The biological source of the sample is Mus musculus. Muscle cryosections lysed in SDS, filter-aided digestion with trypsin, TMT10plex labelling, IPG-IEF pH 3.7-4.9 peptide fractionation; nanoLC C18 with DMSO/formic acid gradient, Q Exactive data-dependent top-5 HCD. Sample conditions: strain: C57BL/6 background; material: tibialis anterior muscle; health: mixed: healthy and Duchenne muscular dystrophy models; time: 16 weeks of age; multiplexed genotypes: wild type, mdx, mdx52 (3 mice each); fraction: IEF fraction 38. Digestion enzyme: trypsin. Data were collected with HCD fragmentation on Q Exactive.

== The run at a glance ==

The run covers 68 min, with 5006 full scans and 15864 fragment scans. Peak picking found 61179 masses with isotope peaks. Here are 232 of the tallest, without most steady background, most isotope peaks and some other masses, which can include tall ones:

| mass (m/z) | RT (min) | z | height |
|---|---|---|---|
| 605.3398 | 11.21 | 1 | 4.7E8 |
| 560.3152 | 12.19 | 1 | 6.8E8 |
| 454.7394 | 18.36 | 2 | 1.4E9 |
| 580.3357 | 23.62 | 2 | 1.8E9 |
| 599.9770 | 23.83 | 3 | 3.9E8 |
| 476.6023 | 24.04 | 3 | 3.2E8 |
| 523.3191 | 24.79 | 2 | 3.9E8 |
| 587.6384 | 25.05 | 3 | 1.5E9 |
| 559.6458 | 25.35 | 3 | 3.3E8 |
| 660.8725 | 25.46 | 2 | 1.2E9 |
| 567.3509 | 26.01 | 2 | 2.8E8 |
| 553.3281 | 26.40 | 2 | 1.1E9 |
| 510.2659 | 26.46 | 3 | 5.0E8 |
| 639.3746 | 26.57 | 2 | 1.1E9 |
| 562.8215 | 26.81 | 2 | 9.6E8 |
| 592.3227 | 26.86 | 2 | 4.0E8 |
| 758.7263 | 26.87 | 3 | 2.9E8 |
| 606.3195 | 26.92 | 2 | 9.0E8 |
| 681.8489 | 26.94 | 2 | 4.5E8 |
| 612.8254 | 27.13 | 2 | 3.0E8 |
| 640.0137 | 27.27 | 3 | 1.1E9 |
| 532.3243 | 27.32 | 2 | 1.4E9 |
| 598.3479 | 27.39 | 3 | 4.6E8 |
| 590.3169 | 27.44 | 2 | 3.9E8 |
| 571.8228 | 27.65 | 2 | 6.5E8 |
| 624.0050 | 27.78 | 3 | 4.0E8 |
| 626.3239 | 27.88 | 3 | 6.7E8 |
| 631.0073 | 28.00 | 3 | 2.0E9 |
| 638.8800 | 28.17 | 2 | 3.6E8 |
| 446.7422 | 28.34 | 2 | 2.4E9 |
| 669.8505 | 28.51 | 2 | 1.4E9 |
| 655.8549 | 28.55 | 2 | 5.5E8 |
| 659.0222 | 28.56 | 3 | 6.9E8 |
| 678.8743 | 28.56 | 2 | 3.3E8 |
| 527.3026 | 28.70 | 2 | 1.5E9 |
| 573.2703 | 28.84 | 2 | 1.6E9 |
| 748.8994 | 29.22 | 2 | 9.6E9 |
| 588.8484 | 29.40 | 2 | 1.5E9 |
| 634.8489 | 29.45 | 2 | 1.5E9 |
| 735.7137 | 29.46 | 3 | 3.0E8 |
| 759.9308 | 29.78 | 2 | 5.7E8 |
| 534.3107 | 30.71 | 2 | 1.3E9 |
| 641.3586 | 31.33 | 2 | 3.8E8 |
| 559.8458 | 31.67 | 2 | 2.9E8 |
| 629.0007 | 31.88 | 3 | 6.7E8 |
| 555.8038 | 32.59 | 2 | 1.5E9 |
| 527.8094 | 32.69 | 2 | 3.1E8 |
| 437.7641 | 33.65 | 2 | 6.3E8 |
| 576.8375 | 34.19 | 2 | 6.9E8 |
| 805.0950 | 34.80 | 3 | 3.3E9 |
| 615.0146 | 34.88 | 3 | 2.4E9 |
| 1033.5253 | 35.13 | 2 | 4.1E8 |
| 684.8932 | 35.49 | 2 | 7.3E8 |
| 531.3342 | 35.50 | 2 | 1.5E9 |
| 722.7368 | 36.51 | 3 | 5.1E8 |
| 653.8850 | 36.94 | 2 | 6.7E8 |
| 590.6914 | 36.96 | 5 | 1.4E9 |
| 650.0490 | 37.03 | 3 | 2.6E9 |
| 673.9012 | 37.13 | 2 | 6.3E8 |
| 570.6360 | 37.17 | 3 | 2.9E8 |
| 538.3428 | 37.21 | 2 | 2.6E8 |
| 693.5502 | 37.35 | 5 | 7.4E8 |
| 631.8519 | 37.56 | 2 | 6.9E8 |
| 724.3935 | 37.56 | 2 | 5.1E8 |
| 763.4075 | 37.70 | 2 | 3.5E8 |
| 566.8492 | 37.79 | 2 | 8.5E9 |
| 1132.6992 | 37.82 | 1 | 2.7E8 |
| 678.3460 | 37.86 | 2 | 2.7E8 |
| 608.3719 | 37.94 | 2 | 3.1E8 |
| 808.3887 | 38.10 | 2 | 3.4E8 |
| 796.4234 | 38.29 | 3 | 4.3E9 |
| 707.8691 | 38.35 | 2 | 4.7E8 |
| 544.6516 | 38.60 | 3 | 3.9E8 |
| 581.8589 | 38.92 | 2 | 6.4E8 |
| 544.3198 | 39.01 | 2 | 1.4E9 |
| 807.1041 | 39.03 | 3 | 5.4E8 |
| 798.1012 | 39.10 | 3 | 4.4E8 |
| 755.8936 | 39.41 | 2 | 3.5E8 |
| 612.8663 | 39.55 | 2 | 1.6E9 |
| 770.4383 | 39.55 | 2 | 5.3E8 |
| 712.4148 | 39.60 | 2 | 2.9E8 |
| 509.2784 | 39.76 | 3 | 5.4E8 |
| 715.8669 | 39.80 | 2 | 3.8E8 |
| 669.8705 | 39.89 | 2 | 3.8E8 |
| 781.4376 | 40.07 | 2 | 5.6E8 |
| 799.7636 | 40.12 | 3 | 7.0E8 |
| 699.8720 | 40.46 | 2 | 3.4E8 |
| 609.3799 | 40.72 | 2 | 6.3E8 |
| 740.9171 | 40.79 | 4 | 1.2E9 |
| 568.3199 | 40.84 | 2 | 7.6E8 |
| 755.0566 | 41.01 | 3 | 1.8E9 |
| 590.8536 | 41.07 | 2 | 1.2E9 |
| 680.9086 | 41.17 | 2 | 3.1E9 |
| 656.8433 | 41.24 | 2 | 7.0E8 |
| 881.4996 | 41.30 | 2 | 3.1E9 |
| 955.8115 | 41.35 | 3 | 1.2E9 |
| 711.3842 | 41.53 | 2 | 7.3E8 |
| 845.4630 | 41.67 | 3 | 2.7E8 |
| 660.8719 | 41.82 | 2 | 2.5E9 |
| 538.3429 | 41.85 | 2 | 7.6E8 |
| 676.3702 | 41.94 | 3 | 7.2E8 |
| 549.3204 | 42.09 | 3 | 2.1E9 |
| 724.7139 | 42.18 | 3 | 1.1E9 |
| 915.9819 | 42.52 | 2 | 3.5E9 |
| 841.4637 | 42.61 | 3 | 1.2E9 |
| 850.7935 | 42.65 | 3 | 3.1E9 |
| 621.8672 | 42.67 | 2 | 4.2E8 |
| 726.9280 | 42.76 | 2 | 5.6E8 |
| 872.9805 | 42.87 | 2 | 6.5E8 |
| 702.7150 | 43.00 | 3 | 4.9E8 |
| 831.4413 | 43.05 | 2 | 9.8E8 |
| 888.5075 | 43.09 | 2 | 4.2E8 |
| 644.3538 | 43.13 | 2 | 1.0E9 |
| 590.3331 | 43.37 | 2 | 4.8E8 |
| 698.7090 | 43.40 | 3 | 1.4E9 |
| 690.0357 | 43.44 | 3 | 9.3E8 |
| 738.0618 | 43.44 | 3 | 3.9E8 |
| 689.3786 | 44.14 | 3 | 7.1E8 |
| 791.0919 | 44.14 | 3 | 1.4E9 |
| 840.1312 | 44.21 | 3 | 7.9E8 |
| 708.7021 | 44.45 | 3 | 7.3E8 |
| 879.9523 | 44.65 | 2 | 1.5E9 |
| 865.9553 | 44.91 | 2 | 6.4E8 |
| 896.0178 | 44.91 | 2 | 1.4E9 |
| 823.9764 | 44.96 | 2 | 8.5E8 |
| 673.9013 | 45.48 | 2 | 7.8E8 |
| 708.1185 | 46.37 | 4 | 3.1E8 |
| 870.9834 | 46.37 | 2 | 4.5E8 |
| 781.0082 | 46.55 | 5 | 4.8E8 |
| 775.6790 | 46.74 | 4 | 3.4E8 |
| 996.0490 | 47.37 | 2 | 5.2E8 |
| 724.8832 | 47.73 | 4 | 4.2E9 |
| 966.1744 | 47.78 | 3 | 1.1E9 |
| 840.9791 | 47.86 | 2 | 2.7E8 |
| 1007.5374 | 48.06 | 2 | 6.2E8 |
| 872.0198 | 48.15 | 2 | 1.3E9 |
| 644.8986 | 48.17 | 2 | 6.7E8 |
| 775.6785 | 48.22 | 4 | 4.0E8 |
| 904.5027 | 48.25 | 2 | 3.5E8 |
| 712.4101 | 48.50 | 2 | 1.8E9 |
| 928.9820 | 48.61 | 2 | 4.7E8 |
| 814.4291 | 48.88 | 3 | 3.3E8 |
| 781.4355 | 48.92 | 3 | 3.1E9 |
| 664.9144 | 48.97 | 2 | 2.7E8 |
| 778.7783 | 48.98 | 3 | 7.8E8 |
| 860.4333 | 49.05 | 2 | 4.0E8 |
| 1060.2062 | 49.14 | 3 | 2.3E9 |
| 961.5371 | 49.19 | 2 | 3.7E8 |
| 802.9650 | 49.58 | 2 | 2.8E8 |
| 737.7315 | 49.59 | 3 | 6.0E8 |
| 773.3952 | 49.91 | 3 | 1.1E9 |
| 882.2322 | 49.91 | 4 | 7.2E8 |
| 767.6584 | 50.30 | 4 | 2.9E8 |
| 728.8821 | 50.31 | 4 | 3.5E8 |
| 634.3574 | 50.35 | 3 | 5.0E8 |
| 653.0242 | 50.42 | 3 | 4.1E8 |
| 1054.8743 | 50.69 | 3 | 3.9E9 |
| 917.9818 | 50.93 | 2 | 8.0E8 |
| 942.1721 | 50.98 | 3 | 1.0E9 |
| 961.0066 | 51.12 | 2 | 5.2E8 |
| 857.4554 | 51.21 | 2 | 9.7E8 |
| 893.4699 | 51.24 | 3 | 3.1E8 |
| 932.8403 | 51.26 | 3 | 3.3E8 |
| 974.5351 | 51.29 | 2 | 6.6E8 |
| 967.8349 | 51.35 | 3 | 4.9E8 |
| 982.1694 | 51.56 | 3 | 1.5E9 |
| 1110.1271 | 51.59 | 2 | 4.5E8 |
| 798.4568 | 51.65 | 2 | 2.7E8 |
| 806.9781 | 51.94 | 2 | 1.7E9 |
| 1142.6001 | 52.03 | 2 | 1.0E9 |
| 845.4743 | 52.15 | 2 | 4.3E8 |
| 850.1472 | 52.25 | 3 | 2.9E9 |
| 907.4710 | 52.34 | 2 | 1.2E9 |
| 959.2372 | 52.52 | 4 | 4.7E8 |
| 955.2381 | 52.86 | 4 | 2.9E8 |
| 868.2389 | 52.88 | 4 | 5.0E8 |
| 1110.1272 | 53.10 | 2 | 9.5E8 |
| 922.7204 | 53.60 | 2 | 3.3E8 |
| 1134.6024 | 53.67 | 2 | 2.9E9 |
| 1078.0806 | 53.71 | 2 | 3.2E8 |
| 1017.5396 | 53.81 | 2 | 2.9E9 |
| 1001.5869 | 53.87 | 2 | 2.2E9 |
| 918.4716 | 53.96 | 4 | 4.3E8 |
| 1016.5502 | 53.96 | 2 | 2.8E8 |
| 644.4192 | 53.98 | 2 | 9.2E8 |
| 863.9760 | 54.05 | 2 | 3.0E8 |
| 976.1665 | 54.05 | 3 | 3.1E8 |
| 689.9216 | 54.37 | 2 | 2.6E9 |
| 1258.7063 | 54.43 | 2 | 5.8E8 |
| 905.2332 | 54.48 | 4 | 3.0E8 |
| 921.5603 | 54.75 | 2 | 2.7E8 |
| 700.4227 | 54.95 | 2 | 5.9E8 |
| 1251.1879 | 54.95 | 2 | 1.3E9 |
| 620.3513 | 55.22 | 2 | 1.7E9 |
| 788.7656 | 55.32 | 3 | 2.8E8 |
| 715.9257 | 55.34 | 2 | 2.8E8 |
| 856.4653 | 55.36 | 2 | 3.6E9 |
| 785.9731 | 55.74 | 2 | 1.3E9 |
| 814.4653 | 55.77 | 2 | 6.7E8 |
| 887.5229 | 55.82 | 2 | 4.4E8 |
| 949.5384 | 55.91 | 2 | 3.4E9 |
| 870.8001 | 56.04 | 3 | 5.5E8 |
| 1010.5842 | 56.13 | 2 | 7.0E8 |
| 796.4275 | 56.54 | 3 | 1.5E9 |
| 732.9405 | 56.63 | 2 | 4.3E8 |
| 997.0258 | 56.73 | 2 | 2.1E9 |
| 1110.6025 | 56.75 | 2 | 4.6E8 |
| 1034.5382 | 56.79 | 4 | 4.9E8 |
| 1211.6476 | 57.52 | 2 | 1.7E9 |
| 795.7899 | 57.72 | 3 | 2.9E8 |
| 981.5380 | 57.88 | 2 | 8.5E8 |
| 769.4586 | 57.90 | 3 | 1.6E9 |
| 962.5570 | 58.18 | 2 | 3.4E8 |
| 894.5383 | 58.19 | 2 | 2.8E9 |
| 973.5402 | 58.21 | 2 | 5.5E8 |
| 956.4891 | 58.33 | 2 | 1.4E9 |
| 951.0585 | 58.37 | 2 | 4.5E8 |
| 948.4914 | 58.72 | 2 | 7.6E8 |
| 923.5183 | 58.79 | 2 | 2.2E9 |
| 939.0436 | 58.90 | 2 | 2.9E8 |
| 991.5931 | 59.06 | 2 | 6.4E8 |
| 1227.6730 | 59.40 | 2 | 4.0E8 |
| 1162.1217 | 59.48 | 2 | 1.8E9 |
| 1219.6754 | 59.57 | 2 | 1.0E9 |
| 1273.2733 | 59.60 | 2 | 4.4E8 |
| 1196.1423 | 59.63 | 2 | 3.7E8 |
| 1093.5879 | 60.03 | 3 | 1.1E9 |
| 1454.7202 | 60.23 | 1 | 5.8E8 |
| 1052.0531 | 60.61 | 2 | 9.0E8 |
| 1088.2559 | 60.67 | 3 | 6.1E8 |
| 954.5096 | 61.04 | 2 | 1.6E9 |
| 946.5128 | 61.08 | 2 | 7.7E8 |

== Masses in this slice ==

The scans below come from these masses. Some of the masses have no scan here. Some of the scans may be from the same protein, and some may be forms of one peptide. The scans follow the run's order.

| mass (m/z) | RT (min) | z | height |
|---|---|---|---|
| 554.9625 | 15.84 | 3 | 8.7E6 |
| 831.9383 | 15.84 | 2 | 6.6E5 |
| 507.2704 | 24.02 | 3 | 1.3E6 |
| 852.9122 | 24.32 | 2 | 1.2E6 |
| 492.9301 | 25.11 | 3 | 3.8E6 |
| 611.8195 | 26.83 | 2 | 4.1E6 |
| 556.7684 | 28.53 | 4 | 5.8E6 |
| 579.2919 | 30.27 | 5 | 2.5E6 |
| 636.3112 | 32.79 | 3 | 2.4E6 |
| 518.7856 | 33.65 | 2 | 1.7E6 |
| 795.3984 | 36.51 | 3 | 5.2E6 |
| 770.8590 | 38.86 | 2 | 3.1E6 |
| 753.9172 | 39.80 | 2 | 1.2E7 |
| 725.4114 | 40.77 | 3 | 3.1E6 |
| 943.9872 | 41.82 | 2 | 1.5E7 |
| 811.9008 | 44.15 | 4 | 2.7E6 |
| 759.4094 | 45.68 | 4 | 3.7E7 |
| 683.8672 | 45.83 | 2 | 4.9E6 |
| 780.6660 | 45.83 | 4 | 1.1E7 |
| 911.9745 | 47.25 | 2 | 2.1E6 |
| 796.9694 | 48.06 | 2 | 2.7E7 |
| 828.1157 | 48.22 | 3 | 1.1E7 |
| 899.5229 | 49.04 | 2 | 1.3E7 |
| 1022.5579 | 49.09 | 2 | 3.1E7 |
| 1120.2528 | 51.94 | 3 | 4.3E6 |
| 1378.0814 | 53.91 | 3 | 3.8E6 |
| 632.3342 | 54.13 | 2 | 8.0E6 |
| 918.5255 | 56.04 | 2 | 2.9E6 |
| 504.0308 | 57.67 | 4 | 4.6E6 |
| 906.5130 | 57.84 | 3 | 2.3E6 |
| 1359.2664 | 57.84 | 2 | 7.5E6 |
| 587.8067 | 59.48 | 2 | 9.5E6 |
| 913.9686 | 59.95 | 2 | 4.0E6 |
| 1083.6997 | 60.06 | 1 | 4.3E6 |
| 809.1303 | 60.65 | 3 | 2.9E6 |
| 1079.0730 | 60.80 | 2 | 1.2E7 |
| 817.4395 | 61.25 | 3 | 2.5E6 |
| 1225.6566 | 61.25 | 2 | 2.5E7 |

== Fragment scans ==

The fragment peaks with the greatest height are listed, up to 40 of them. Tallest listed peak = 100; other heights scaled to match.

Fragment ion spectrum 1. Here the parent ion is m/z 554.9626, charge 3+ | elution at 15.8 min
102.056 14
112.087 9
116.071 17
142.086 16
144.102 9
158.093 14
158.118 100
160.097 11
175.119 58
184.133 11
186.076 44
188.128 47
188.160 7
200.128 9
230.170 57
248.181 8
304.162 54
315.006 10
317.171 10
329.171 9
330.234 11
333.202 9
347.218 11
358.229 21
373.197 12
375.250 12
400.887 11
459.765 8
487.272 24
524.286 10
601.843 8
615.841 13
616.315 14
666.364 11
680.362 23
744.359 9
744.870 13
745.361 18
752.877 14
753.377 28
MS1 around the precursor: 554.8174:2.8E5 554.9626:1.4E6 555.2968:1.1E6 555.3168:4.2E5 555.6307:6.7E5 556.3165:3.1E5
Proposed sequence: [+229.1629]-QEEEQK[+229.1629]EER [almost certain, 99%]
Matched peaks: y1 at 175.119; y2 at 304.162; y5++ at 459.765; y6++ at 524.286; b1 at 358.229; b2 at 487.272; b3 at 616.315; b4 at 745.361; b6++ at 615.841; b7++ at 680.362; y1-NH3 at 158.093; a1 at 330.234; E immonium at 102.056; R-NH3 immonium at 112.087; whole tag at 230.170

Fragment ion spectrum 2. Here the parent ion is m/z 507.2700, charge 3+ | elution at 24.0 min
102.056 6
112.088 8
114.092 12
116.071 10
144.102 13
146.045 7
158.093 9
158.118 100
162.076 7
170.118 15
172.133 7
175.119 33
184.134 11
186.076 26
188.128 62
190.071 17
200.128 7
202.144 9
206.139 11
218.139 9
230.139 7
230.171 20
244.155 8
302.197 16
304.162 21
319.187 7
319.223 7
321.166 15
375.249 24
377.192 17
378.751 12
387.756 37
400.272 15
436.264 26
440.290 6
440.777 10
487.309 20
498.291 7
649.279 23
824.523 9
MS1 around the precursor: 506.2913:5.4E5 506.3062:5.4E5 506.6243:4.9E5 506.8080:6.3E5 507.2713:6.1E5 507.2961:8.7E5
Proposed sequence: [+229.1629]-ISGIRDSEEER [almost certain, 99%]
Matched peaks: y1 at 175.119; y2 at 304.162; y5 at 649.279; b3 at 487.309; b5++ at 378.751; b6++ at 436.264; y1-NH3 at 158.093; E immonium at 102.056; R-NH3 immonium at 112.088; whole tag at 230.171

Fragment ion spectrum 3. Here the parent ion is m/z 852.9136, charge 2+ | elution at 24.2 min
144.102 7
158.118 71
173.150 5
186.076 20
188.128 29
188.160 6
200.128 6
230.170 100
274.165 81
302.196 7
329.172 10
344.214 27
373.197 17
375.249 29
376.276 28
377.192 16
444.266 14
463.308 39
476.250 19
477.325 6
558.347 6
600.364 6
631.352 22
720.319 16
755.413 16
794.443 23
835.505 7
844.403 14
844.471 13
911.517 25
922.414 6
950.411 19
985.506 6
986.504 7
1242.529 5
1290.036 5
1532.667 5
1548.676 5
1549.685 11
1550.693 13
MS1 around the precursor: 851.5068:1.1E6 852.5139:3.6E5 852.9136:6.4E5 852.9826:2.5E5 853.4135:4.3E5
Proposed sequence: [+229.1629]-NC[+57.0215]SETQ[+0.9840]YESK[+229.1629] [almost certain, 98%]
Matched peaks: y1 at 376.276; y2 at 463.308; y4 at 755.413; y6 at 985.506; b1 at 344.214; b4 at 720.319; b6 at 950.411; a2 at 476.250; a6 at 922.414; prec-NH3++ at 844.403; whole tag at 230.170; y6 M+1 at 986.504

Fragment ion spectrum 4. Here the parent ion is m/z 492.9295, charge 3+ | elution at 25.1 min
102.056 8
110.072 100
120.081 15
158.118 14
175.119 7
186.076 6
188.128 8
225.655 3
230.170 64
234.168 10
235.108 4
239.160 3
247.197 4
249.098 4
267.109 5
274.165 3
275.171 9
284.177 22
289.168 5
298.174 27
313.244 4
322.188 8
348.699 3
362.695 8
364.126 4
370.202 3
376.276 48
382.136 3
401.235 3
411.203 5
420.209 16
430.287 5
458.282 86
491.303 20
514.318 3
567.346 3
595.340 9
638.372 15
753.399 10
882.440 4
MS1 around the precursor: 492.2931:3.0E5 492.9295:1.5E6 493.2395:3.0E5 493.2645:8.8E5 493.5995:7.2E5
Proposed sequence: [+229.1629]-K[+100.0160]HEDFDK[+229.1629] [highly likely, 90%]
Matched peaks: y1 at 376.276; y2 at 491.303; y3 at 638.372; y4 at 753.399; y5 at 882.440; b1 at 458.282; b2 at 595.340; b2++ at 298.174; b3++ at 362.695; b4++ at 420.209; b2-H2O++ at 289.168; b4-H2O++ at 411.203; a1 at 430.287; a2 at 567.346; internal HE-H2O at 249.098; internal HE at 267.109; internal HED-H2O at 364.126; internal HED at 382.136; E immonium at 102.056; H immonium at 110.072; F immonium at 120.081; whole tag at 230.170

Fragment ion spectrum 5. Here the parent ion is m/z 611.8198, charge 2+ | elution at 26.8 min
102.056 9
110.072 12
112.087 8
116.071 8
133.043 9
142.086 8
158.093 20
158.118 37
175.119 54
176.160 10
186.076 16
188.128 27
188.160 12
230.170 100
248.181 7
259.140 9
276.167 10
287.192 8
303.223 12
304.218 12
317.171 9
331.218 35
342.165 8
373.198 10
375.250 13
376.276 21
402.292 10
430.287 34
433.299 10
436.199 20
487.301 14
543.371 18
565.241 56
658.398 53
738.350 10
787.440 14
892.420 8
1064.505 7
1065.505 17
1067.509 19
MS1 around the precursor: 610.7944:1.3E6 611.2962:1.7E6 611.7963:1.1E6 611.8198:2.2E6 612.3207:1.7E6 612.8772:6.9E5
Proposed sequence: [+229.1629]-TVIDEC[+57.0215]TR [almost certain, 99%]
Matched peaks: y1 at 175.119; y2 at 276.167; y3 at 436.199; y4 at 565.241; y7 at 892.420; b1 at 331.218; b2 at 430.287; b3 at 543.371; b4 at 658.398; b5 at 787.440; y1-NH3 at 158.093; y2-NH3 at 259.140; a1 at 303.223; a2 at 402.292; E immonium at 102.056; R-NH3 immonium at 112.087; C(cam) immonium at 133.043; whole tag at 230.170

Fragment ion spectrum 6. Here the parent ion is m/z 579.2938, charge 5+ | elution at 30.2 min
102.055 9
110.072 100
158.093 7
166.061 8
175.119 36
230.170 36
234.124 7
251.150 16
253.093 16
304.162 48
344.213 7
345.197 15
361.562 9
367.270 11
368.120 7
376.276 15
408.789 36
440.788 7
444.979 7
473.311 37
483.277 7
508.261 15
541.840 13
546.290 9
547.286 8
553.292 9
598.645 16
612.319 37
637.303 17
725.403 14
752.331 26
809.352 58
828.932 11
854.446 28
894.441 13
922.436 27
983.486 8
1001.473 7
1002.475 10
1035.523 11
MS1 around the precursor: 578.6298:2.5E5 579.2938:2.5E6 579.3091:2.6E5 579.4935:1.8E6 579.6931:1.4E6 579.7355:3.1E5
Proposed sequence: [+229.1629]-DYEDGILHDDETNHEM[+15.9949]K[+229.1629]K[+229.1629] [almost certain, 99%]
Matched peaks: y1 at 376.276; y2++ at 367.270; y3++ at 440.788; b1 at 345.197; b2 at 508.261; b3 at 637.303; b4 at 752.331; b5 at 809.352; b6 at 922.436; b7 at 1035.523; y3-CH4SO++ at 408.789; a6 at 894.441; internal HDD at 368.120; E immonium at 102.055; H immonium at 110.072; whole tag at 230.170

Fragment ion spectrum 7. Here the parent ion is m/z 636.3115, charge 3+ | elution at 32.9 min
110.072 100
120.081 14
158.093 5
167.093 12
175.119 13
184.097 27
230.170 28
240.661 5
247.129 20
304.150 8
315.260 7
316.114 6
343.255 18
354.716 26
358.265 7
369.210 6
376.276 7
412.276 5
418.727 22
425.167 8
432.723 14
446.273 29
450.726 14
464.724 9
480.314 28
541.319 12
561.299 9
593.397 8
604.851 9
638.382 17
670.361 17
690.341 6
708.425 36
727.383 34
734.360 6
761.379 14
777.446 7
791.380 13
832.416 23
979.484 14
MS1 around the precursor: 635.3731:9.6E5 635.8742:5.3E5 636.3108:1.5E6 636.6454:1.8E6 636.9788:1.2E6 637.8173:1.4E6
Proposed sequence: [+229.1629]-M[+15.9949]VEEGHFAAEDIASR [almost certain, 99%]
Matched peaks: y1 at 175.119; y4 at 446.273; y5 at 561.299; y6 at 690.341; y7 at 761.379; y8 at 832.416; y9 at 979.484; b4 at 734.360; b5 at 791.380; b6++ at 464.724; y1-NH3 at 158.093; b2-CH4SO at 412.276; b3-CH4SO at 541.319; b4-CH4SO at 670.361; b5-CH4SO at 727.383; internal EEG at 316.114; H immonium at 110.072; F immonium at 120.081; whole tag at 230.170

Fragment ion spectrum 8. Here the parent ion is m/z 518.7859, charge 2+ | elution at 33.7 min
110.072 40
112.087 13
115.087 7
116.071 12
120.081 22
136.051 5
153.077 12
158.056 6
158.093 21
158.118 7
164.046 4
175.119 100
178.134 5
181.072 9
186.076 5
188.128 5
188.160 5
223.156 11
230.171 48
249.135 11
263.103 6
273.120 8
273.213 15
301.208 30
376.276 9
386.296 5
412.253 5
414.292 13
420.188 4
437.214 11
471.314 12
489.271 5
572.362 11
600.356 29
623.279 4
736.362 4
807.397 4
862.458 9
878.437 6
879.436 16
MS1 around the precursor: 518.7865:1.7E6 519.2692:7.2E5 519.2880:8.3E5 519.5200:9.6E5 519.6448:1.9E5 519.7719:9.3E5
Proposed sequence: [+229.1629]-AIGEFDR [almost certain, 98%]
Matched peaks: y1 at 175.119; y3 at 437.214; y5 at 623.279; y6 at 736.362; b1 at 301.208; b2 at 414.292; b3 at 471.314; b4 at 600.356; b6 at 862.458; y1-NH3 at 158.093; y2-NH3 at 273.120; y3-NH3 at 420.188; a1 at 273.213; a2 at 386.296; a4 at 572.362; internal FD at 263.103; R-NH3 immonium at 112.087; F immonium at 120.081; whole tag at 230.171

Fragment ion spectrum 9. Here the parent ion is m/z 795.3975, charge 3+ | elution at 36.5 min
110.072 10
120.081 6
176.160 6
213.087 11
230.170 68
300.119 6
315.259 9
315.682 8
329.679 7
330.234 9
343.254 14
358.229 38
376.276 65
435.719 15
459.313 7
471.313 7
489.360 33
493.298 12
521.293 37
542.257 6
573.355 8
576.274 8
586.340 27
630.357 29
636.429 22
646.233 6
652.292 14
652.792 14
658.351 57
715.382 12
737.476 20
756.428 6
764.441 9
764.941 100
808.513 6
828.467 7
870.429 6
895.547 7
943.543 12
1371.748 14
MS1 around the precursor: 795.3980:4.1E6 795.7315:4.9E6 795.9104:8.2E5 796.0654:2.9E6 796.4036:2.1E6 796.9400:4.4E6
Proposed sequence: [+229.1629]-QYHPDSGSSDADSATFIK[+229.1629] [almost certain, 99%]
Matched peaks: y1 at 376.276; y2 at 489.360; y3 at 636.429; y4 at 737.476; y5 at 808.513; y6 at 895.547; b1 at 358.229; b2 at 521.293; b3 at 658.351; b3++ at 329.679; b5 at 870.429; b5++ at 435.719; b10++ at 652.292; b8-H2O++ at 542.257; a1 at 330.234; a2 at 493.298; a3 at 630.357; internal PD at 213.087; internal PDS at 300.119; H immonium at 110.072; F immonium at 120.081; whole tag at 230.170; b10++ M+1 at 652.792

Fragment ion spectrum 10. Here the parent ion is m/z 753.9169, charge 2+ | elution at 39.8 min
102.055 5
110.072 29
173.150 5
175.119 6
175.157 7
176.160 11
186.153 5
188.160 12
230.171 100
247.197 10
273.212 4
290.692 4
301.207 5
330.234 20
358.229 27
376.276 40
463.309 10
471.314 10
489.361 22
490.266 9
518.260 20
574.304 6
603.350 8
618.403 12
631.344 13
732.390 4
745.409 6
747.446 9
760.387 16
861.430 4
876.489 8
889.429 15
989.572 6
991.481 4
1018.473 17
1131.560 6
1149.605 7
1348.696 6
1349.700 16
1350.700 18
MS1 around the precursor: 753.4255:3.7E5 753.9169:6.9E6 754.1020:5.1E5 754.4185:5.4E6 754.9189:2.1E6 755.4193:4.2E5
Proposed sequence: [+229.1629]-QC[+57.0215]LEEELK[+229.1629] [almost certain, 99%]
Matched peaks: y1 at 376.276; y2 at 489.361; y3 at 618.403; y4 at 747.446; y5 at 876.489; y6 at 989.572; y7 at 1149.605; b1 at 358.229; b2 at 518.260; b3 at 631.344; b4 at 760.387; b5 at 889.429; b6 at 1018.473; b7 at 1131.560; a1 at 330.234; a2 at 490.266; a3 at 603.350; a4 at 732.390; a5 at 861.430; prec-NH3++ at 745.409; E immonium at 102.055; whole tag at 230.171

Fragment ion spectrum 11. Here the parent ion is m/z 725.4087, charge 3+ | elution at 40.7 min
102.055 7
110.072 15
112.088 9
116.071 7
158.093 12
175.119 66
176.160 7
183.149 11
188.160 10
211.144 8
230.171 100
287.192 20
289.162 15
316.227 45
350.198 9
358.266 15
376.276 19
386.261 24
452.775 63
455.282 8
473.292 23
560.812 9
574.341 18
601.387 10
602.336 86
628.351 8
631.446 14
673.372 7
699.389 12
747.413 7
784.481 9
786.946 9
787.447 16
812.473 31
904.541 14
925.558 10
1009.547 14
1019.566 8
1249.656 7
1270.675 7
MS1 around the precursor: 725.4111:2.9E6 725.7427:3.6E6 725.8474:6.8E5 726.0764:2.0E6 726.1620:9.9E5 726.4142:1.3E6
Proposed sequence: [+229.1629]-GVSEPLLETDTGDK[+229.1629]VR [almost certain, 99%]
Matched peaks: y1 at 175.119; y3 at 631.446; y3++ at 316.227; y6 at 904.541; y6++ at 452.775; y7 at 1019.566; y8++ at 560.812; y9 at 1249.656; y12++ at 786.946; b1 at 287.192; b2 at 386.261; b3 at 473.292; b4 at 602.336; b5 at 699.389; b6 at 812.473; b7 at 925.558; b10 at 1270.675; y1-NH3 at 158.093; b3-H2O at 455.282; a2 at 358.266; a4 at 574.341; a6 at 784.481; internal PL-CO at 183.149; internal PL at 211.144; E immonium at 102.055; R-NH3 immonium at 112.088; whole tag at 230.171; y12++ M+1 at 787.447

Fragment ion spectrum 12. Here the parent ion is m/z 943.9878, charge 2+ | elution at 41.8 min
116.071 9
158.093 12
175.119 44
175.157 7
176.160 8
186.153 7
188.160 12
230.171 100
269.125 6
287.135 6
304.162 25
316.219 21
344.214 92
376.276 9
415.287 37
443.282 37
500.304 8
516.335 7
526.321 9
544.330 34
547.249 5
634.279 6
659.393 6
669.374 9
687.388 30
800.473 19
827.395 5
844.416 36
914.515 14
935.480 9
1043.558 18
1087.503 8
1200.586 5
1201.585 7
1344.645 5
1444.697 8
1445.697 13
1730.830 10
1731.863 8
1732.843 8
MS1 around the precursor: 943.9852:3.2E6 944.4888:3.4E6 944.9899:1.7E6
Proposed sequence: [+229.1629]-NVTE[+14.0157]LNEPLSNEER [highly likely, 90%]
Matched peaks: y1 at 175.119; y2 at 304.162; y4 at 547.249; y5 at 634.279; y7 at 844.416; y9 at 1087.503; y10 at 1200.586; y12 at 1444.697; b1 at 344.214; b2 at 443.282; b3 at 544.330; b4 at 687.388; b5 at 800.473; b6 at 914.515; b7 at 1043.558; y1-NH3 at 158.093; y2-NH3 at 287.135; y7-NH3 at 827.395; b3-H2O at 526.321; b4-H2O at 669.374; a1 at 316.219; a2 at 415.287; a3 at 516.335; a4 at 659.393; prec-NH3++ at 935.480; whole tag at 230.171; y10 M+1 at 1201.585; y12 M+1 at 1445.697

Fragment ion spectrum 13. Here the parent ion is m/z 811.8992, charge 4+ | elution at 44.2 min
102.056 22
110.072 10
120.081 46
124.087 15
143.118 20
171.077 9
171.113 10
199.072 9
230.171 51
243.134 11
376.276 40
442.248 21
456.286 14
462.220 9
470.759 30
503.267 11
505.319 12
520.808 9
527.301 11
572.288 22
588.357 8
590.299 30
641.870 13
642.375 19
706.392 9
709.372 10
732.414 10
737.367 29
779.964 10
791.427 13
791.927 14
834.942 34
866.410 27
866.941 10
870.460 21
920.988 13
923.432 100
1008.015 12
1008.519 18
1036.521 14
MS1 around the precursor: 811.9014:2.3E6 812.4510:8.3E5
Proposed sequence: [+229.1629]-EGSSFEGLESSTASSM[+15.9949]ELEELRHEK[+229.1629] selected as M+1 [almost certain, 99%]
Matched peaks: y1 at 376.276; y2 at 505.319; y3 at 642.375; y5++ at 456.286; y6++ at 520.808; y8++ at 641.870; y9++ at 706.392; y12++ at 866.941; b3 at 503.267; b4 at 590.299; b5 at 737.367; b6 at 866.410; b7 at 923.432; b8 at 1036.521; y12-CH4SO++ at 834.942; b4-H2O at 572.288; a5 at 709.372; a8 at 1008.519; internal GL-CO at 143.118; internal GL at 171.113; internal LE at 243.134; E immonium at 102.056; H immonium at 110.072; F immonium at 120.081; whole tag at 230.171

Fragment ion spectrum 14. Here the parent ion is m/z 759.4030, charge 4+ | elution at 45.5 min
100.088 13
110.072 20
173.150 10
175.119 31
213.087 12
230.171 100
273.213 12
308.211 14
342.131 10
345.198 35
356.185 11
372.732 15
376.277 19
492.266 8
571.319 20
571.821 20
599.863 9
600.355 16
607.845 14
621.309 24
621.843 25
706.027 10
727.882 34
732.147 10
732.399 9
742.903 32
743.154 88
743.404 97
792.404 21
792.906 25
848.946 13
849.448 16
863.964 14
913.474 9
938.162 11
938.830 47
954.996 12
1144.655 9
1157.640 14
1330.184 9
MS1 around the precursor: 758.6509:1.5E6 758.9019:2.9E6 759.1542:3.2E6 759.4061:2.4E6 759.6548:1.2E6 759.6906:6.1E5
Proposed sequence: [+229.1629]-DFEYK[+229.1629]TPDELQTAVEEM[+15.9949]K[+229.1629]R selected as M+2 [highly likely, 95%]
Matched peaks: y1 at 175.119; b1 at 345.198; b2 at 492.266; b3 at 621.309; b5++ at 571.319; b6++ at 621.843; b8++ at 727.882; b9++ at 792.404; b10++ at 848.946; y8-CH4SO at 1144.655; prec-CH4SO++++ at 742.903; internal PDE at 342.131; whole tag at 230.171; b5++ M+1 at 571.821; prec-CH4SO++++ M+1 at 743.154; prec-CH4SO++++ M+2 at 743.404; b9++ M+1 at 792.906; b10++ M+1 at 849.448

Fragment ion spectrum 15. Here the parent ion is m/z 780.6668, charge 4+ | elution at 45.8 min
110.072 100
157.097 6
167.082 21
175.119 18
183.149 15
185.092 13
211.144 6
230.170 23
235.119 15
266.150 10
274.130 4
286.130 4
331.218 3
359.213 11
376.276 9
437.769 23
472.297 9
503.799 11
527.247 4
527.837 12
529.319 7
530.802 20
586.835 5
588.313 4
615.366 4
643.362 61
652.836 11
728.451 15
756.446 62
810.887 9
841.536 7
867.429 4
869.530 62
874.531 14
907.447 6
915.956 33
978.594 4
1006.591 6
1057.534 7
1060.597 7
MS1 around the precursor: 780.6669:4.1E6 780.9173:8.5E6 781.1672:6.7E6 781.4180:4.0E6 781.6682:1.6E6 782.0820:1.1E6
Proposed sequence: [+229.1629]-EIGNLLHPSVPISNDEDADNK[+229.1629]VER [almost certain, 99%]
Matched peaks: y1 at 175.119; y5 at 874.531; y5++ at 437.769; y7 at 1060.597; y7++ at 530.802; y8++ at 588.313; y9++ at 652.836; y12++ at 810.887; y13++ at 867.429; y14++ at 915.956; y17++ at 1057.534; b1 at 359.213; b2 at 472.297; b3 at 529.319; b4 at 643.362; b5 at 756.446; b6 at 869.530; b7 at 1006.591; b7++ at 503.799; y14-NH3++ at 907.447; b9-H2O++ at 586.835; a1 at 331.218; a4 at 615.366; a5 at 728.451; a6 at 841.536; a7 at 978.594; internal PS-CO at 157.097; internal PS-H2O at 167.082; internal PI-CO at 183.149; internal PS at 185.092; internal PI at 211.144; internal HP at 235.119; internal PISND at 527.247; H immonium at 110.072; whole tag at 230.170

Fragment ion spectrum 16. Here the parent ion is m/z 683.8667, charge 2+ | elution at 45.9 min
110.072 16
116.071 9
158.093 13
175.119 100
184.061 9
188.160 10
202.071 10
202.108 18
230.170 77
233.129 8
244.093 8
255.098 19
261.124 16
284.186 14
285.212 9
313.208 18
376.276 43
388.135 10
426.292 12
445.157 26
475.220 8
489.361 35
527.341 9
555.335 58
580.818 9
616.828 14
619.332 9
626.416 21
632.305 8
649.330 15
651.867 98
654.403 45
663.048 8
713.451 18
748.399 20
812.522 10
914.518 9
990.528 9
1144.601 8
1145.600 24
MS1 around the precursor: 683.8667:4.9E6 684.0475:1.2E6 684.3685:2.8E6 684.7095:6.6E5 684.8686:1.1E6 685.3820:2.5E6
Proposed sequence: [+229.1629]-M[+15.9949]LEVPYVDR [almost certain, 99%]
Matched peaks: y1 at 175.119; y5 at 649.330; y6 at 748.399; y8 at 990.528; b3 at 619.332; y1-NH3 at 158.093; y5-NH3 at 632.305; b2-CH4SO at 426.292; b3-CH4SO at 555.335; b4-CH4SO at 654.403; b6-CH4SO at 914.518; prec-CH4SO++ at 651.867; whole tag at 230.170

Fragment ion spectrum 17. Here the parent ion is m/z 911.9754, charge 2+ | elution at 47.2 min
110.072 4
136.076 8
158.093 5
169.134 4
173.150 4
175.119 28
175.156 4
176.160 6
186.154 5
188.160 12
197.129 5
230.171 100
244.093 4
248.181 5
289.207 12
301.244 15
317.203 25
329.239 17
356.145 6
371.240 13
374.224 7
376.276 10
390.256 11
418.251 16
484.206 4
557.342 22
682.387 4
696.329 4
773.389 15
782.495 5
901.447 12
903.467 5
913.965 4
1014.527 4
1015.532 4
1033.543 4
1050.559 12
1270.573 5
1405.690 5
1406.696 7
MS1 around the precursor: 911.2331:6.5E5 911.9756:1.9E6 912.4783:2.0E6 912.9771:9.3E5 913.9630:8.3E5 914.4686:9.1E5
Proposed sequence: [+229.1629]-STPE[+14.0157]DQILYQTER [more likely than not, 70%] / [+229.1629]-STPED[+14.0157]QILYQTER [less likely, 15%]
Same sequence; the site is what is uncertain.
Matched peaks (first sequence): y1 at 175.119; y5 at 696.329; y8 at 1050.559; y11 at 1405.690; b1 at 317.203; b2 at 418.251; b5 at 773.389; b6 at 901.447; b7 at 1014.527; y1-NH3 at 158.093; a1 at 289.207; a2 at 390.256; prec-NH3++ at 903.467; internal PE[+14.0157]D at 356.145; internal PE[+14.0157]DQ at 484.206; Y immonium at 136.076; whole tag at 230.171; b7 M+1 at 1015.532; y11 M+1 at 1406.696

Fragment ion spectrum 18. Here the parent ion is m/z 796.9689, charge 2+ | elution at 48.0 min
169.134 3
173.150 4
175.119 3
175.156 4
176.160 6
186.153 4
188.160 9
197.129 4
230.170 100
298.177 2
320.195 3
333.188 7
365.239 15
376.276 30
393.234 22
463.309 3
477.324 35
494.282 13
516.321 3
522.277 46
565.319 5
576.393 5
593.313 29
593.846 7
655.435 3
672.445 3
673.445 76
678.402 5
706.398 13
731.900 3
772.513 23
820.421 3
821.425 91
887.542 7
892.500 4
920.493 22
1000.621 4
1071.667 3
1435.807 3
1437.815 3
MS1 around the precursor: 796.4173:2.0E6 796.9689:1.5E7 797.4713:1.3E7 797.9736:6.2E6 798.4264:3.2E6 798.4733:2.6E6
Proposed sequence: [+229.1629]-YEALDVPVTK[+229.1629] [almost certain, 99%]
Matched peaks: y1 at 376.276; y2 at 477.324; y3 at 576.393; y4 at 673.445; y5 at 772.513; y6 at 887.542; y7 at 1000.621; y8 at 1071.667; b1 at 393.234; b2 at 522.277; b3 at 593.313; b4 at 706.398; b5 at 821.425; b6 at 920.493; y4-H2O at 655.435; a1 at 365.239; a2 at 494.282; a3 at 565.319; a4 at 678.402; a6 at 892.500; internal VP-CO at 169.134; internal VP at 197.129; internal PVT at 298.177; whole tag at 230.170

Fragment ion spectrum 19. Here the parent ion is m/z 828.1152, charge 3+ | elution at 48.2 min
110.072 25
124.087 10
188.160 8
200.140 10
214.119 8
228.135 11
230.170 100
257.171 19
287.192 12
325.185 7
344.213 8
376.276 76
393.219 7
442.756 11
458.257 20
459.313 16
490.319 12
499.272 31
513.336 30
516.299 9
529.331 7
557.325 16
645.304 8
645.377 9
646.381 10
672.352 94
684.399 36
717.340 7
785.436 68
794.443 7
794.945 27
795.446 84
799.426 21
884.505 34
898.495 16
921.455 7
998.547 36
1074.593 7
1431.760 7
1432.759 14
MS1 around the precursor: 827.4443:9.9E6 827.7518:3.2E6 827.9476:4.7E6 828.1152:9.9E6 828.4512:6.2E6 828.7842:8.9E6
Proposed sequence: [+229.1629]-NNVDLVNIGSTDIVDGNHK[+229.1629] [almost certain, 99%]
Matched peaks: y1 at 376.276; y2 at 513.336; y2++ at 257.171; y4 at 684.399; y5 at 799.426; y6 at 898.495; b1 at 344.213; b2 at 458.257; b3 at 557.325; b4 at 672.352; b5 at 785.436; b6 at 884.505; b7 at 998.547; a3 at 529.331; internal NI-CO at 200.140; internal NV at 214.119; internal NI at 228.135; H immonium at 110.072; whole tag at 230.170

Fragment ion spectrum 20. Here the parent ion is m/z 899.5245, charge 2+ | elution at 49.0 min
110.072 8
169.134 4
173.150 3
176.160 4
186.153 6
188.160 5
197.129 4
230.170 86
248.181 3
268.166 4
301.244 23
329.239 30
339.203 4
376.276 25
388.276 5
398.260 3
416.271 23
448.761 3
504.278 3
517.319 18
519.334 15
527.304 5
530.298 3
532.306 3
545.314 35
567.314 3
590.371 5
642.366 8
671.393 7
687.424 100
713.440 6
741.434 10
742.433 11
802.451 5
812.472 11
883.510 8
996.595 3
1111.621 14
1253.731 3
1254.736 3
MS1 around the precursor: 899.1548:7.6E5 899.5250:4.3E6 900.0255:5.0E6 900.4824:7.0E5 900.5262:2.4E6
Proposed sequence: [+229.1629]-VSEPVAALDPAE[+14.0157]K[+229.1629] [highly likely, 90%]
Matched peaks: y1 at 376.276; y2 at 519.334; y3 at 590.371; y4 at 687.424; y5 at 802.451; y10 at 1253.731; b1 at 329.239; b2 at 416.271; b3 at 545.314; b4 at 642.366; b5 at 741.434; b6 at 812.472; b7 at 883.510; b8 at 996.595; b9 at 1111.621; b2-H2O at 398.260; b3-H2O at 527.304; a1 at 301.244; a2 at 388.276; a3 at 517.319; a5 at 713.440; internal PV-CO at 169.134; internal PV at 197.129; internal PVA at 268.166; internal PVAA at 339.203; internal PVAALD at 567.314; whole tag at 230.170; y10 M+1 at 1254.736

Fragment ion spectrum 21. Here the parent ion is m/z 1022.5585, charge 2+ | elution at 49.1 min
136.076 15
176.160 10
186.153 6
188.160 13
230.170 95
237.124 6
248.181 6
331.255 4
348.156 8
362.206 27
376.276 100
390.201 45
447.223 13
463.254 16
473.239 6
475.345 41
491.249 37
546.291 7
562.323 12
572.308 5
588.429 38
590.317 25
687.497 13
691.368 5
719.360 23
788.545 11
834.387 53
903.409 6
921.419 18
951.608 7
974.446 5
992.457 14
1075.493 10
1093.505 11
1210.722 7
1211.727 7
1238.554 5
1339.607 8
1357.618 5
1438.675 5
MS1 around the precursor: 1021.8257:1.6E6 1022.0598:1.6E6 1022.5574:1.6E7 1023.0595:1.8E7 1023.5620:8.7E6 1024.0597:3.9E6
Proposed sequence: [+229.1629]-C[+57.0215]TVEDSATYTVLVK[+229.1629] [almost certain, 99%]
Matched peaks: y1 at 376.276; y2 at 475.345; y3 at 588.429; y4 at 687.497; y5 at 788.545; y6 at 951.608; y9 at 1210.722; b1 at 390.201; b2 at 491.249; b3 at 590.317; b4 at 719.360; b5 at 834.387; b6 at 921.419; b7 at 992.457; b8 at 1093.505; b10 at 1357.618; b2-H2O at 473.239; b3-H2O at 572.308; b6-H2O at 903.409; b7-H2O at 974.446; b8-H2O at 1075.493; b9-H2O at 1238.554; b10-H2O at 1339.607; b11-H2O at 1438.675; a1 at 362.206; a2 at 463.254; a3 at 562.323; a4 at 691.368; Y immonium at 136.076; whole tag at 230.170; y9 M+1 at 1211.727

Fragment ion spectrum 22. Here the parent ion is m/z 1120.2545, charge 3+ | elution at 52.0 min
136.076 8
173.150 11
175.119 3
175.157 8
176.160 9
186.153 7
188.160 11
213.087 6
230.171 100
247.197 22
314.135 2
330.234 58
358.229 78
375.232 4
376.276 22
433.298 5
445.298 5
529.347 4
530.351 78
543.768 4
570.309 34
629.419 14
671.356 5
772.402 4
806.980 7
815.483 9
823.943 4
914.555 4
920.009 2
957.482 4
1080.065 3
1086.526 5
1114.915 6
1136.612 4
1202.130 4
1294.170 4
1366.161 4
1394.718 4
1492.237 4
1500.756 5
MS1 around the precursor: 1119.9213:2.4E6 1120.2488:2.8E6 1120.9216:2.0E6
Proposed sequence: [+229.1629]-QPDTTGGAEITGYYVNYREVVGEVPGK[+229.1629] selected as M+1 [almost certain, 99%]
Matched peaks: y1 at 376.276; y2 at 433.298; y3 at 530.351; y4 at 629.419; y6 at 815.483; y7 at 914.555; y17++ at 1080.065; y18++ at 1136.612; y24++ at 1394.718; y26++ at 1500.756; b1 at 358.229; b3 at 570.309; b4 at 671.356; b5 at 772.402; b8 at 957.482; b9 at 1086.526; y26-NH3++ at 1492.237; a1 at 330.234; internal PD at 213.087; internal PDT at 314.135; Y immonium at 136.076; whole tag at 230.171

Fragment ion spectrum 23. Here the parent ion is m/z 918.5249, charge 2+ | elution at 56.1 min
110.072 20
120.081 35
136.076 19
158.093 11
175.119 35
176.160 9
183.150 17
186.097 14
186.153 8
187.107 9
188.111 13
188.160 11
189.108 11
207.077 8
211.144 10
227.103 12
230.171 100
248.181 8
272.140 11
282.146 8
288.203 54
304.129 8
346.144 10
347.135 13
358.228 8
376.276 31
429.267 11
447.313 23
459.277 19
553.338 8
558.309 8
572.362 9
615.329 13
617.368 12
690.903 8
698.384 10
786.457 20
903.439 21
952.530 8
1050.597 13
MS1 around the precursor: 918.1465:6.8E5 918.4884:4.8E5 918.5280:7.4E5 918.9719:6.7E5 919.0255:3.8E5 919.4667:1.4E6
Proposed sequence: [+229.1629]-TGAIVDVPVGE[-18.0106]ELLGR [less likely, 20%] / [+229.1629]-TGAIVDVPVGEE[-18.0106]LLGR [less likely, 20%] / other [about even, 60%]
Same sequence; the site is what is uncertain.
Matched peaks (first sequence): y1 at 175.119; y6 at 698.384; y10 at 1050.597; b3 at 459.277; b4 at 572.362; b6 at 786.457; y1-NH3 at 158.093; whole tag at 230.171

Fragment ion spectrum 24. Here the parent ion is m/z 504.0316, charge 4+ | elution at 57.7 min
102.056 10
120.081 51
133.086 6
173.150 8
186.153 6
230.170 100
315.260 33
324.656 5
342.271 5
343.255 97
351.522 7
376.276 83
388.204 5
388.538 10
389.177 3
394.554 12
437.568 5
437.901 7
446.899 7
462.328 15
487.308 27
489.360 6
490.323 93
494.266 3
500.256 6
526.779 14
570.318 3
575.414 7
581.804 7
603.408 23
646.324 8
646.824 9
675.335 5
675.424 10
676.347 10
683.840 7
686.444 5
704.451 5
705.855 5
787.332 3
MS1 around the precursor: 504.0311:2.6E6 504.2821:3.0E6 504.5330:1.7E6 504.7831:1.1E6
Proposed sequence: [+229.1629]-IFLTEQPLEGLEK[+229.1629] plus a calcium ion in place of two protons (+37.947 Da), site not determined [highly likely, 90%]
Matched peaks: y1 at 376.276; y4 at 675.424; y7++ at 526.779; y10++ at 705.855; b1 at 343.255; b2 at 490.323; b3 at 603.408; b4 at 704.451; y2-H2O at 487.308; y8-H2O++ at 581.804; y9-H2O++ at 646.324; b4-H2O at 686.444; a1 at 315.260; a2 at 462.328; a3 at 575.414; E immonium at 102.056; F immonium at 120.081; whole tag at 230.170; y9-H2O++ M+1 at 646.824

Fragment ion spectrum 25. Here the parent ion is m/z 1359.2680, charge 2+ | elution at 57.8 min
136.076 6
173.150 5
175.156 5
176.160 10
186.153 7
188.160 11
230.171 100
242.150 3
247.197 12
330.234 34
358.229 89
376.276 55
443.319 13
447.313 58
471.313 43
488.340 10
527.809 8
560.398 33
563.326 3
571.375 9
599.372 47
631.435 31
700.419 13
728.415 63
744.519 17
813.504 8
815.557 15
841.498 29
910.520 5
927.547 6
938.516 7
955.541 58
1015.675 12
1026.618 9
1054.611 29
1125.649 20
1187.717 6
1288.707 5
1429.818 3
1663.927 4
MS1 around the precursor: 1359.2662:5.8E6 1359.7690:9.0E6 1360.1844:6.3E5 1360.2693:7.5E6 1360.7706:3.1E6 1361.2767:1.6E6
Proposed sequence: [+229.1629]-QLQELNVAYNGAGDTVALALAK[+229.1629] [almost certain, 99%]
Matched peaks: y1 at 376.276; y2 at 447.313; y3 at 560.398; y4 at 631.435; y5 at 744.519; y6 at 815.557; y8 at 1015.675; y10 at 1187.717; y13 at 1429.818; y15 at 1663.927; b1 at 358.229; b2 at 471.313; b3 at 599.372; b4 at 728.415; b5 at 841.498; b6 at 955.541; b7 at 1054.611; b8 at 1125.649; b9 at 1288.707; b6-NH3 at 938.516; a1 at 330.234; a2 at 443.319; a3 at 571.375; a4 at 700.419; a5 at 813.504; a6 at 927.547; a7 at 1026.618; internal LQ at 242.150; Y immonium at 136.076; whole tag at 230.171

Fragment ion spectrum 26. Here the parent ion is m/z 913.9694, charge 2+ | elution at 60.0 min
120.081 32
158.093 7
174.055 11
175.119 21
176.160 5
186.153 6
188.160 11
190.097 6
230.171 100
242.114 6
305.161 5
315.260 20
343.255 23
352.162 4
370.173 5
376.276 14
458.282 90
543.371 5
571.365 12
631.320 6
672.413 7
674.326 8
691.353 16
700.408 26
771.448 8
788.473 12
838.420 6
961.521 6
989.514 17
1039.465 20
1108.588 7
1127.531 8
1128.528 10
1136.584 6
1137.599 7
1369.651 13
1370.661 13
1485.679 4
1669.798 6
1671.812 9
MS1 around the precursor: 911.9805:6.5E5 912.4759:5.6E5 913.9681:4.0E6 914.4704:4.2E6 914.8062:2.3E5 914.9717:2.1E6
Proposed sequence: [+229.1629]-LDLEAW[+31.9898]FPGSGAFR [highly likely, 90%]
Matched peaks: y1 at 175.119; y7 at 691.353; y8 at 838.420; y10 at 1127.531; y12 at 1369.651; b1 at 343.255; b2 at 458.282; b3 at 571.365; b4 at 700.408; b5 at 771.448; b6 at 989.514; b7 at 1136.584; y1-NH3 at 158.093; y2-NH3 at 305.161; y7-NH3 at 674.326; y9-NH3 at 1039.465; a1 at 315.260; a3 at 543.371; a4 at 672.413; a6 at 961.521; a7 at 1108.588; internal PGS at 242.114; internal PGSGA at 370.173; F immonium at 120.081; whole tag at 230.171; y10 M+1 at 1128.528; y12 M+1 at 1370.661

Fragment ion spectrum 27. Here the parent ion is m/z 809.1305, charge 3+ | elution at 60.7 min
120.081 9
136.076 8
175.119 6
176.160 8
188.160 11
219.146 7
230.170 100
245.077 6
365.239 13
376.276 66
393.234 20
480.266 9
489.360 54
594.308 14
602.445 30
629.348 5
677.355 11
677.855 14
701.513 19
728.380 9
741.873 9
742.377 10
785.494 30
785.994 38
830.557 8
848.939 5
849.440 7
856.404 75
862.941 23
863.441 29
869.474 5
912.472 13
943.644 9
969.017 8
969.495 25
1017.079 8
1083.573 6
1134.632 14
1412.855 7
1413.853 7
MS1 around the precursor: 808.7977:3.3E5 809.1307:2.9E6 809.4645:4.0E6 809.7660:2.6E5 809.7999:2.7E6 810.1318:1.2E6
Proposed sequence: [+229.1629]-YSNFDILRDELEVILK[+229.1629] [almost certain, 99%]
Matched peaks: y1 at 376.276; y2 at 489.360; y3 at 602.445; y4 at 701.513; y5 at 830.557; y6 at 943.644; y11++ at 785.494; y15++ at 1017.079; b1 at 393.234; b2 at 480.266; b3 at 594.308; b5 at 856.404; b6 at 969.495; b9++ at 677.355; b10++ at 741.873; b12++ at 862.941; b13++ at 912.472; b14++ at 969.017; a1 at 365.239; internal DE at 245.077; F immonium at 120.081; Y immonium at 136.076; whole tag at 230.170; b9++ M+1 at 677.855; b10++ M+1 at 742.377; y11++ M+1 at 785.994; b12++ M+1 at 863.441

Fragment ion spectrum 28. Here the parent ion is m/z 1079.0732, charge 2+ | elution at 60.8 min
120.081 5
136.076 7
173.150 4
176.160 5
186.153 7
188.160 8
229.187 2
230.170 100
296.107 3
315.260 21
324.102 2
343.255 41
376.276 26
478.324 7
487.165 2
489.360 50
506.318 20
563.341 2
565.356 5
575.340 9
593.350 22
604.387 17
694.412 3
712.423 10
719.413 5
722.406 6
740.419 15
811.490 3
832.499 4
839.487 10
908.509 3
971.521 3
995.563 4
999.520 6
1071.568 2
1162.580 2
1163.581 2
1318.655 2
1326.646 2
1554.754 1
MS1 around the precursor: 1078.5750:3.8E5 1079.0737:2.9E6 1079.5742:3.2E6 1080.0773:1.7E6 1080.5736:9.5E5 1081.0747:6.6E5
Proposed sequence: [+229.1629]-LYSFVC[+57.0215]YYLDDLK[+229.1629] [almost certain, 99%]
Matched peaks: y1 at 376.276; y2 at 489.360; y3 at 604.387; y4 at 719.413; y5 at 832.499; y6 at 995.563; y8 at 1318.655; b1 at 343.255; b2 at 506.318; b3 at 593.350; b4 at 740.419; b5 at 839.487; b6 at 999.520; b7 at 1162.580; b3-H2O at 575.340; b4-H2O at 722.406; a1 at 315.260; a2 at 478.324; a3 at 565.356; a4 at 712.423; a5 at 811.490; a6 at 971.521; internal C[+57.0215]Y-CO at 296.107; internal C[+57.0215]Y at 324.102; internal C[+57.0215]YY at 487.165; F immonium at 120.081; Y immonium at 136.076; whole tag at 230.170; b7 M+1 at 1163.581

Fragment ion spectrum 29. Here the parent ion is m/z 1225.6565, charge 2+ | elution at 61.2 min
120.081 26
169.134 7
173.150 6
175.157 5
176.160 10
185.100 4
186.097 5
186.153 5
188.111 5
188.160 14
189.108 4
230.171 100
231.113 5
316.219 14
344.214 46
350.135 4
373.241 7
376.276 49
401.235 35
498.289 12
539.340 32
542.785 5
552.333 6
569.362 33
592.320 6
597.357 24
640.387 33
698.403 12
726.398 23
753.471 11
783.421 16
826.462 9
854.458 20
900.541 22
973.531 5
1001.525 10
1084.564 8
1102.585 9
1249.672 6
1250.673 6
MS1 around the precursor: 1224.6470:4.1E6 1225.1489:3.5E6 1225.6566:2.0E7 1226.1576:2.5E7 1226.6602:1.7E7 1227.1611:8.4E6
Proposed sequence: [+229.1629]-NGPVEGAFTVFSDFLTYK[+229.1629] [almost certain, 99%]
Matched peaks: y1 at 376.276; y2 at 539.340; y3 at 640.387; y4 at 753.471; y5 at 900.541; y8 at 1249.672; b1 at 344.214; b2 at 401.235; b3 at 498.289; b4 at 597.357; b5 at 726.398; b6 at 783.421; b7 at 854.458; b8 at 1001.525; b9 at 1102.585; b9-H2O at 1084.564; a1 at 316.219; a2 at 373.241; a4 at 569.362; a5 at 698.403; a7 at 826.462; a8 at 973.531; internal FSD at 350.135; F immonium at 120.081; whole tag at 230.171; y8 M+1 at 1250.673

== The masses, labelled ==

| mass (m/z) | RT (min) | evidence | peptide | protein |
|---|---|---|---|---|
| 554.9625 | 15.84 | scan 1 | [+229.1629]-QEEEQK[+229.1629]EER | Myom3 |
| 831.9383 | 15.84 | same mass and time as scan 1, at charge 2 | [+229.1629]-QEEEQK[+229.1629]EER | Myom3 |
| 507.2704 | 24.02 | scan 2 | [+229.1629]-ISGIRDSEEER | Myom1 |
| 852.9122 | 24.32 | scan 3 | [+229.1629]-NC[+57.0215]SETQ[+0.9840]YESK[+229.1629] | Ywhag |
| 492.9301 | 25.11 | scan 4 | [+229.1629]-K[+100.0160]HEDFDK[+229.1629] | Sptan1 |
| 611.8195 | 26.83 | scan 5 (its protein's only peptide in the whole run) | [+229.1629]-TVIDEC[+57.0215]TR | Zbtb20 (rests on one peptide) |
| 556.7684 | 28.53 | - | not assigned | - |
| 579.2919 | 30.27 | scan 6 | [+229.1629]-DYEDGILHDDETNHEM[+15.9949]K[+229.1629]K[+229.1629] | Parp4 |
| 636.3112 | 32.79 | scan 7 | [+229.1629]-M[+15.9949]VEEGHFAAEDIASR | Spta1 |
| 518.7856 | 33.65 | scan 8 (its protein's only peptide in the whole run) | [+229.1629]-AIGEFDR | Uap1 (rests on one peptide) |
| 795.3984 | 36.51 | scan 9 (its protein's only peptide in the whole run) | [+229.1629]-QYHPDSGSSDADSATFIK[+229.1629] | Dnajc28 (rests on one peptide) |
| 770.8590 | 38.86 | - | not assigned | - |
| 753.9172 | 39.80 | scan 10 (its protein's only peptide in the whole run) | [+229.1629]-QC[+57.0215]LEEELK[+229.1629] | Arhgef6 (rests on one peptide) |
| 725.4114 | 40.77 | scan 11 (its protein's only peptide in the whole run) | [+229.1629]-GVSEPLLETDTGDK[+229.1629]VR | Man2b1 (rests on one peptide) |
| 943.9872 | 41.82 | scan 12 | [+229.1629]-NVTE[+14.0157]LNEPLSNEER | Ywhag |
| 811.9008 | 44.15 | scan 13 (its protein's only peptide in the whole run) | [+229.1629]-EGSSFEGLESSTASSM[+15.9949]ELEELRHEK[+229.1629] selected as M+1 | Golga5 (rests on one peptide) |
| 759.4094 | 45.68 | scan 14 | [+229.1629]-DFEYK[+229.1629]TPDELQTAVEEM[+15.9949]K[+229.1629]R selected as M+2 | Dmd |
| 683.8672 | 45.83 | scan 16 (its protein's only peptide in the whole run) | [+229.1629]-M[+15.9949]LEVPYVDR | F10 (rests on one peptide) |
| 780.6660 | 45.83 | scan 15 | [+229.1629]-EIGNLLHPSVPISNDEDADNK[+229.1629]VER | Sars1 |
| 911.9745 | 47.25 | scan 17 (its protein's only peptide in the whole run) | [+229.1629]-STPE[+14.0157]DQILYQTER (site uncertain) | Mlec (rests on one peptide) |
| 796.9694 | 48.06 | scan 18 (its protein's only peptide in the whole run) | [+229.1629]-YEALDVPVTK[+229.1629] | Ehbp1l1 (rests on one peptide) |
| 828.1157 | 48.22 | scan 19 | [+229.1629]-NNVDLVNIGSTDIVDGNHK[+229.1629] | Dmd |
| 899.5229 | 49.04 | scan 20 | [+229.1629]-VSEPVAALDPAE[+14.0157]K[+229.1629] | Myom1 |
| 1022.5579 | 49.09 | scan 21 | [+229.1629]-C[+57.0215]TVEDSATYTVLVK[+229.1629] | Myom3 |
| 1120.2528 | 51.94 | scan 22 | [+229.1629]-QPDTTGGAEITGYYVNYREVVGEVPGK[+229.1629] selected as M+1 | Myom1 |
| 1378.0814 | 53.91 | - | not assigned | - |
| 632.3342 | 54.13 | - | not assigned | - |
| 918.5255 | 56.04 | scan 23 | [+229.1629]-TGAIVDVPVGE[-18.0106]ELLGR (only a guess) | Atp5f1a, if the peptide is right |
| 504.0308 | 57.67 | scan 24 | [+229.1629]-IFLTEQPLEGLEK[+229.1629] with a calcium ion in place of two protons (+37.947 Da); the site is not settled | Dmd |
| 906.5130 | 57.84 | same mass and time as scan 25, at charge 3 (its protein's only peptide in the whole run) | [+229.1629]-QLQELNVAYNGAGDTVALALAK[+229.1629] | Nlrx1 (rests on one peptide) |
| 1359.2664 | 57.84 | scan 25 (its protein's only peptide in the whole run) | [+229.1629]-QLQELNVAYNGAGDTVALALAK[+229.1629] | Nlrx1 (rests on one peptide) |
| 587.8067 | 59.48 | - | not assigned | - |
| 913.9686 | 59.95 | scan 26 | [+229.1629]-LDLEAW[+31.9898]FPGSGAFR | Sars1 |
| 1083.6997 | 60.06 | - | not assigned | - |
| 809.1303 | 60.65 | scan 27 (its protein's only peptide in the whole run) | [+229.1629]-YSNFDILRDELEVILK[+229.1629] | Mme (rests on one peptide) |
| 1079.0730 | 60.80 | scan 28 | [+229.1629]-LYSFVC[+57.0215]YYLDDLK[+229.1629] | Myom1 |
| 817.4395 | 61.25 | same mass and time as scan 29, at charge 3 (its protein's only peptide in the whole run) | [+229.1629]-NGPVEGAFTVFSDFLTYK[+229.1629] | Ctsb (rests on one peptide) |
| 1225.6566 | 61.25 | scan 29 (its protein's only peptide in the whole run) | [+229.1629]-NGPVEGAFTVFSDFLTYK[+229.1629] | Ctsb (rests on one peptide) |

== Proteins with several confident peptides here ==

- Scans 1 and 21: 2 peptides of Myomesin-3 (Myom3, A2ABU4). These scans cover residues 28-36 and 220-233 of its 1439 residues.
- Scans 2, 20, 22 and 28: 4 peptides of Myomesin-1 (Myom1, Q62234). These scans cover residues 159-169, 578-590, 938-964 and 1459-1471 of its 1667 residues.
- Scans 3 and 12: 2 peptides of 14-3-3 protein gamma (Ywhag, P61982). These scans cover residues 29-42 and 111-120 of its 247 residues.
- Scans 14, 19 and 24: 3 peptides of Dystrophin (Dmd, P11531). These scans cover residues 87-105, 1186-1204 and 2864-2876 of its 3678 residues.
- Scans 15 and 26: 2 peptides of Serine--tRNA ligase, cytoplasmic (Sars1, P26638). These scans cover residues 134-157 and 377-390 of its 512 residues.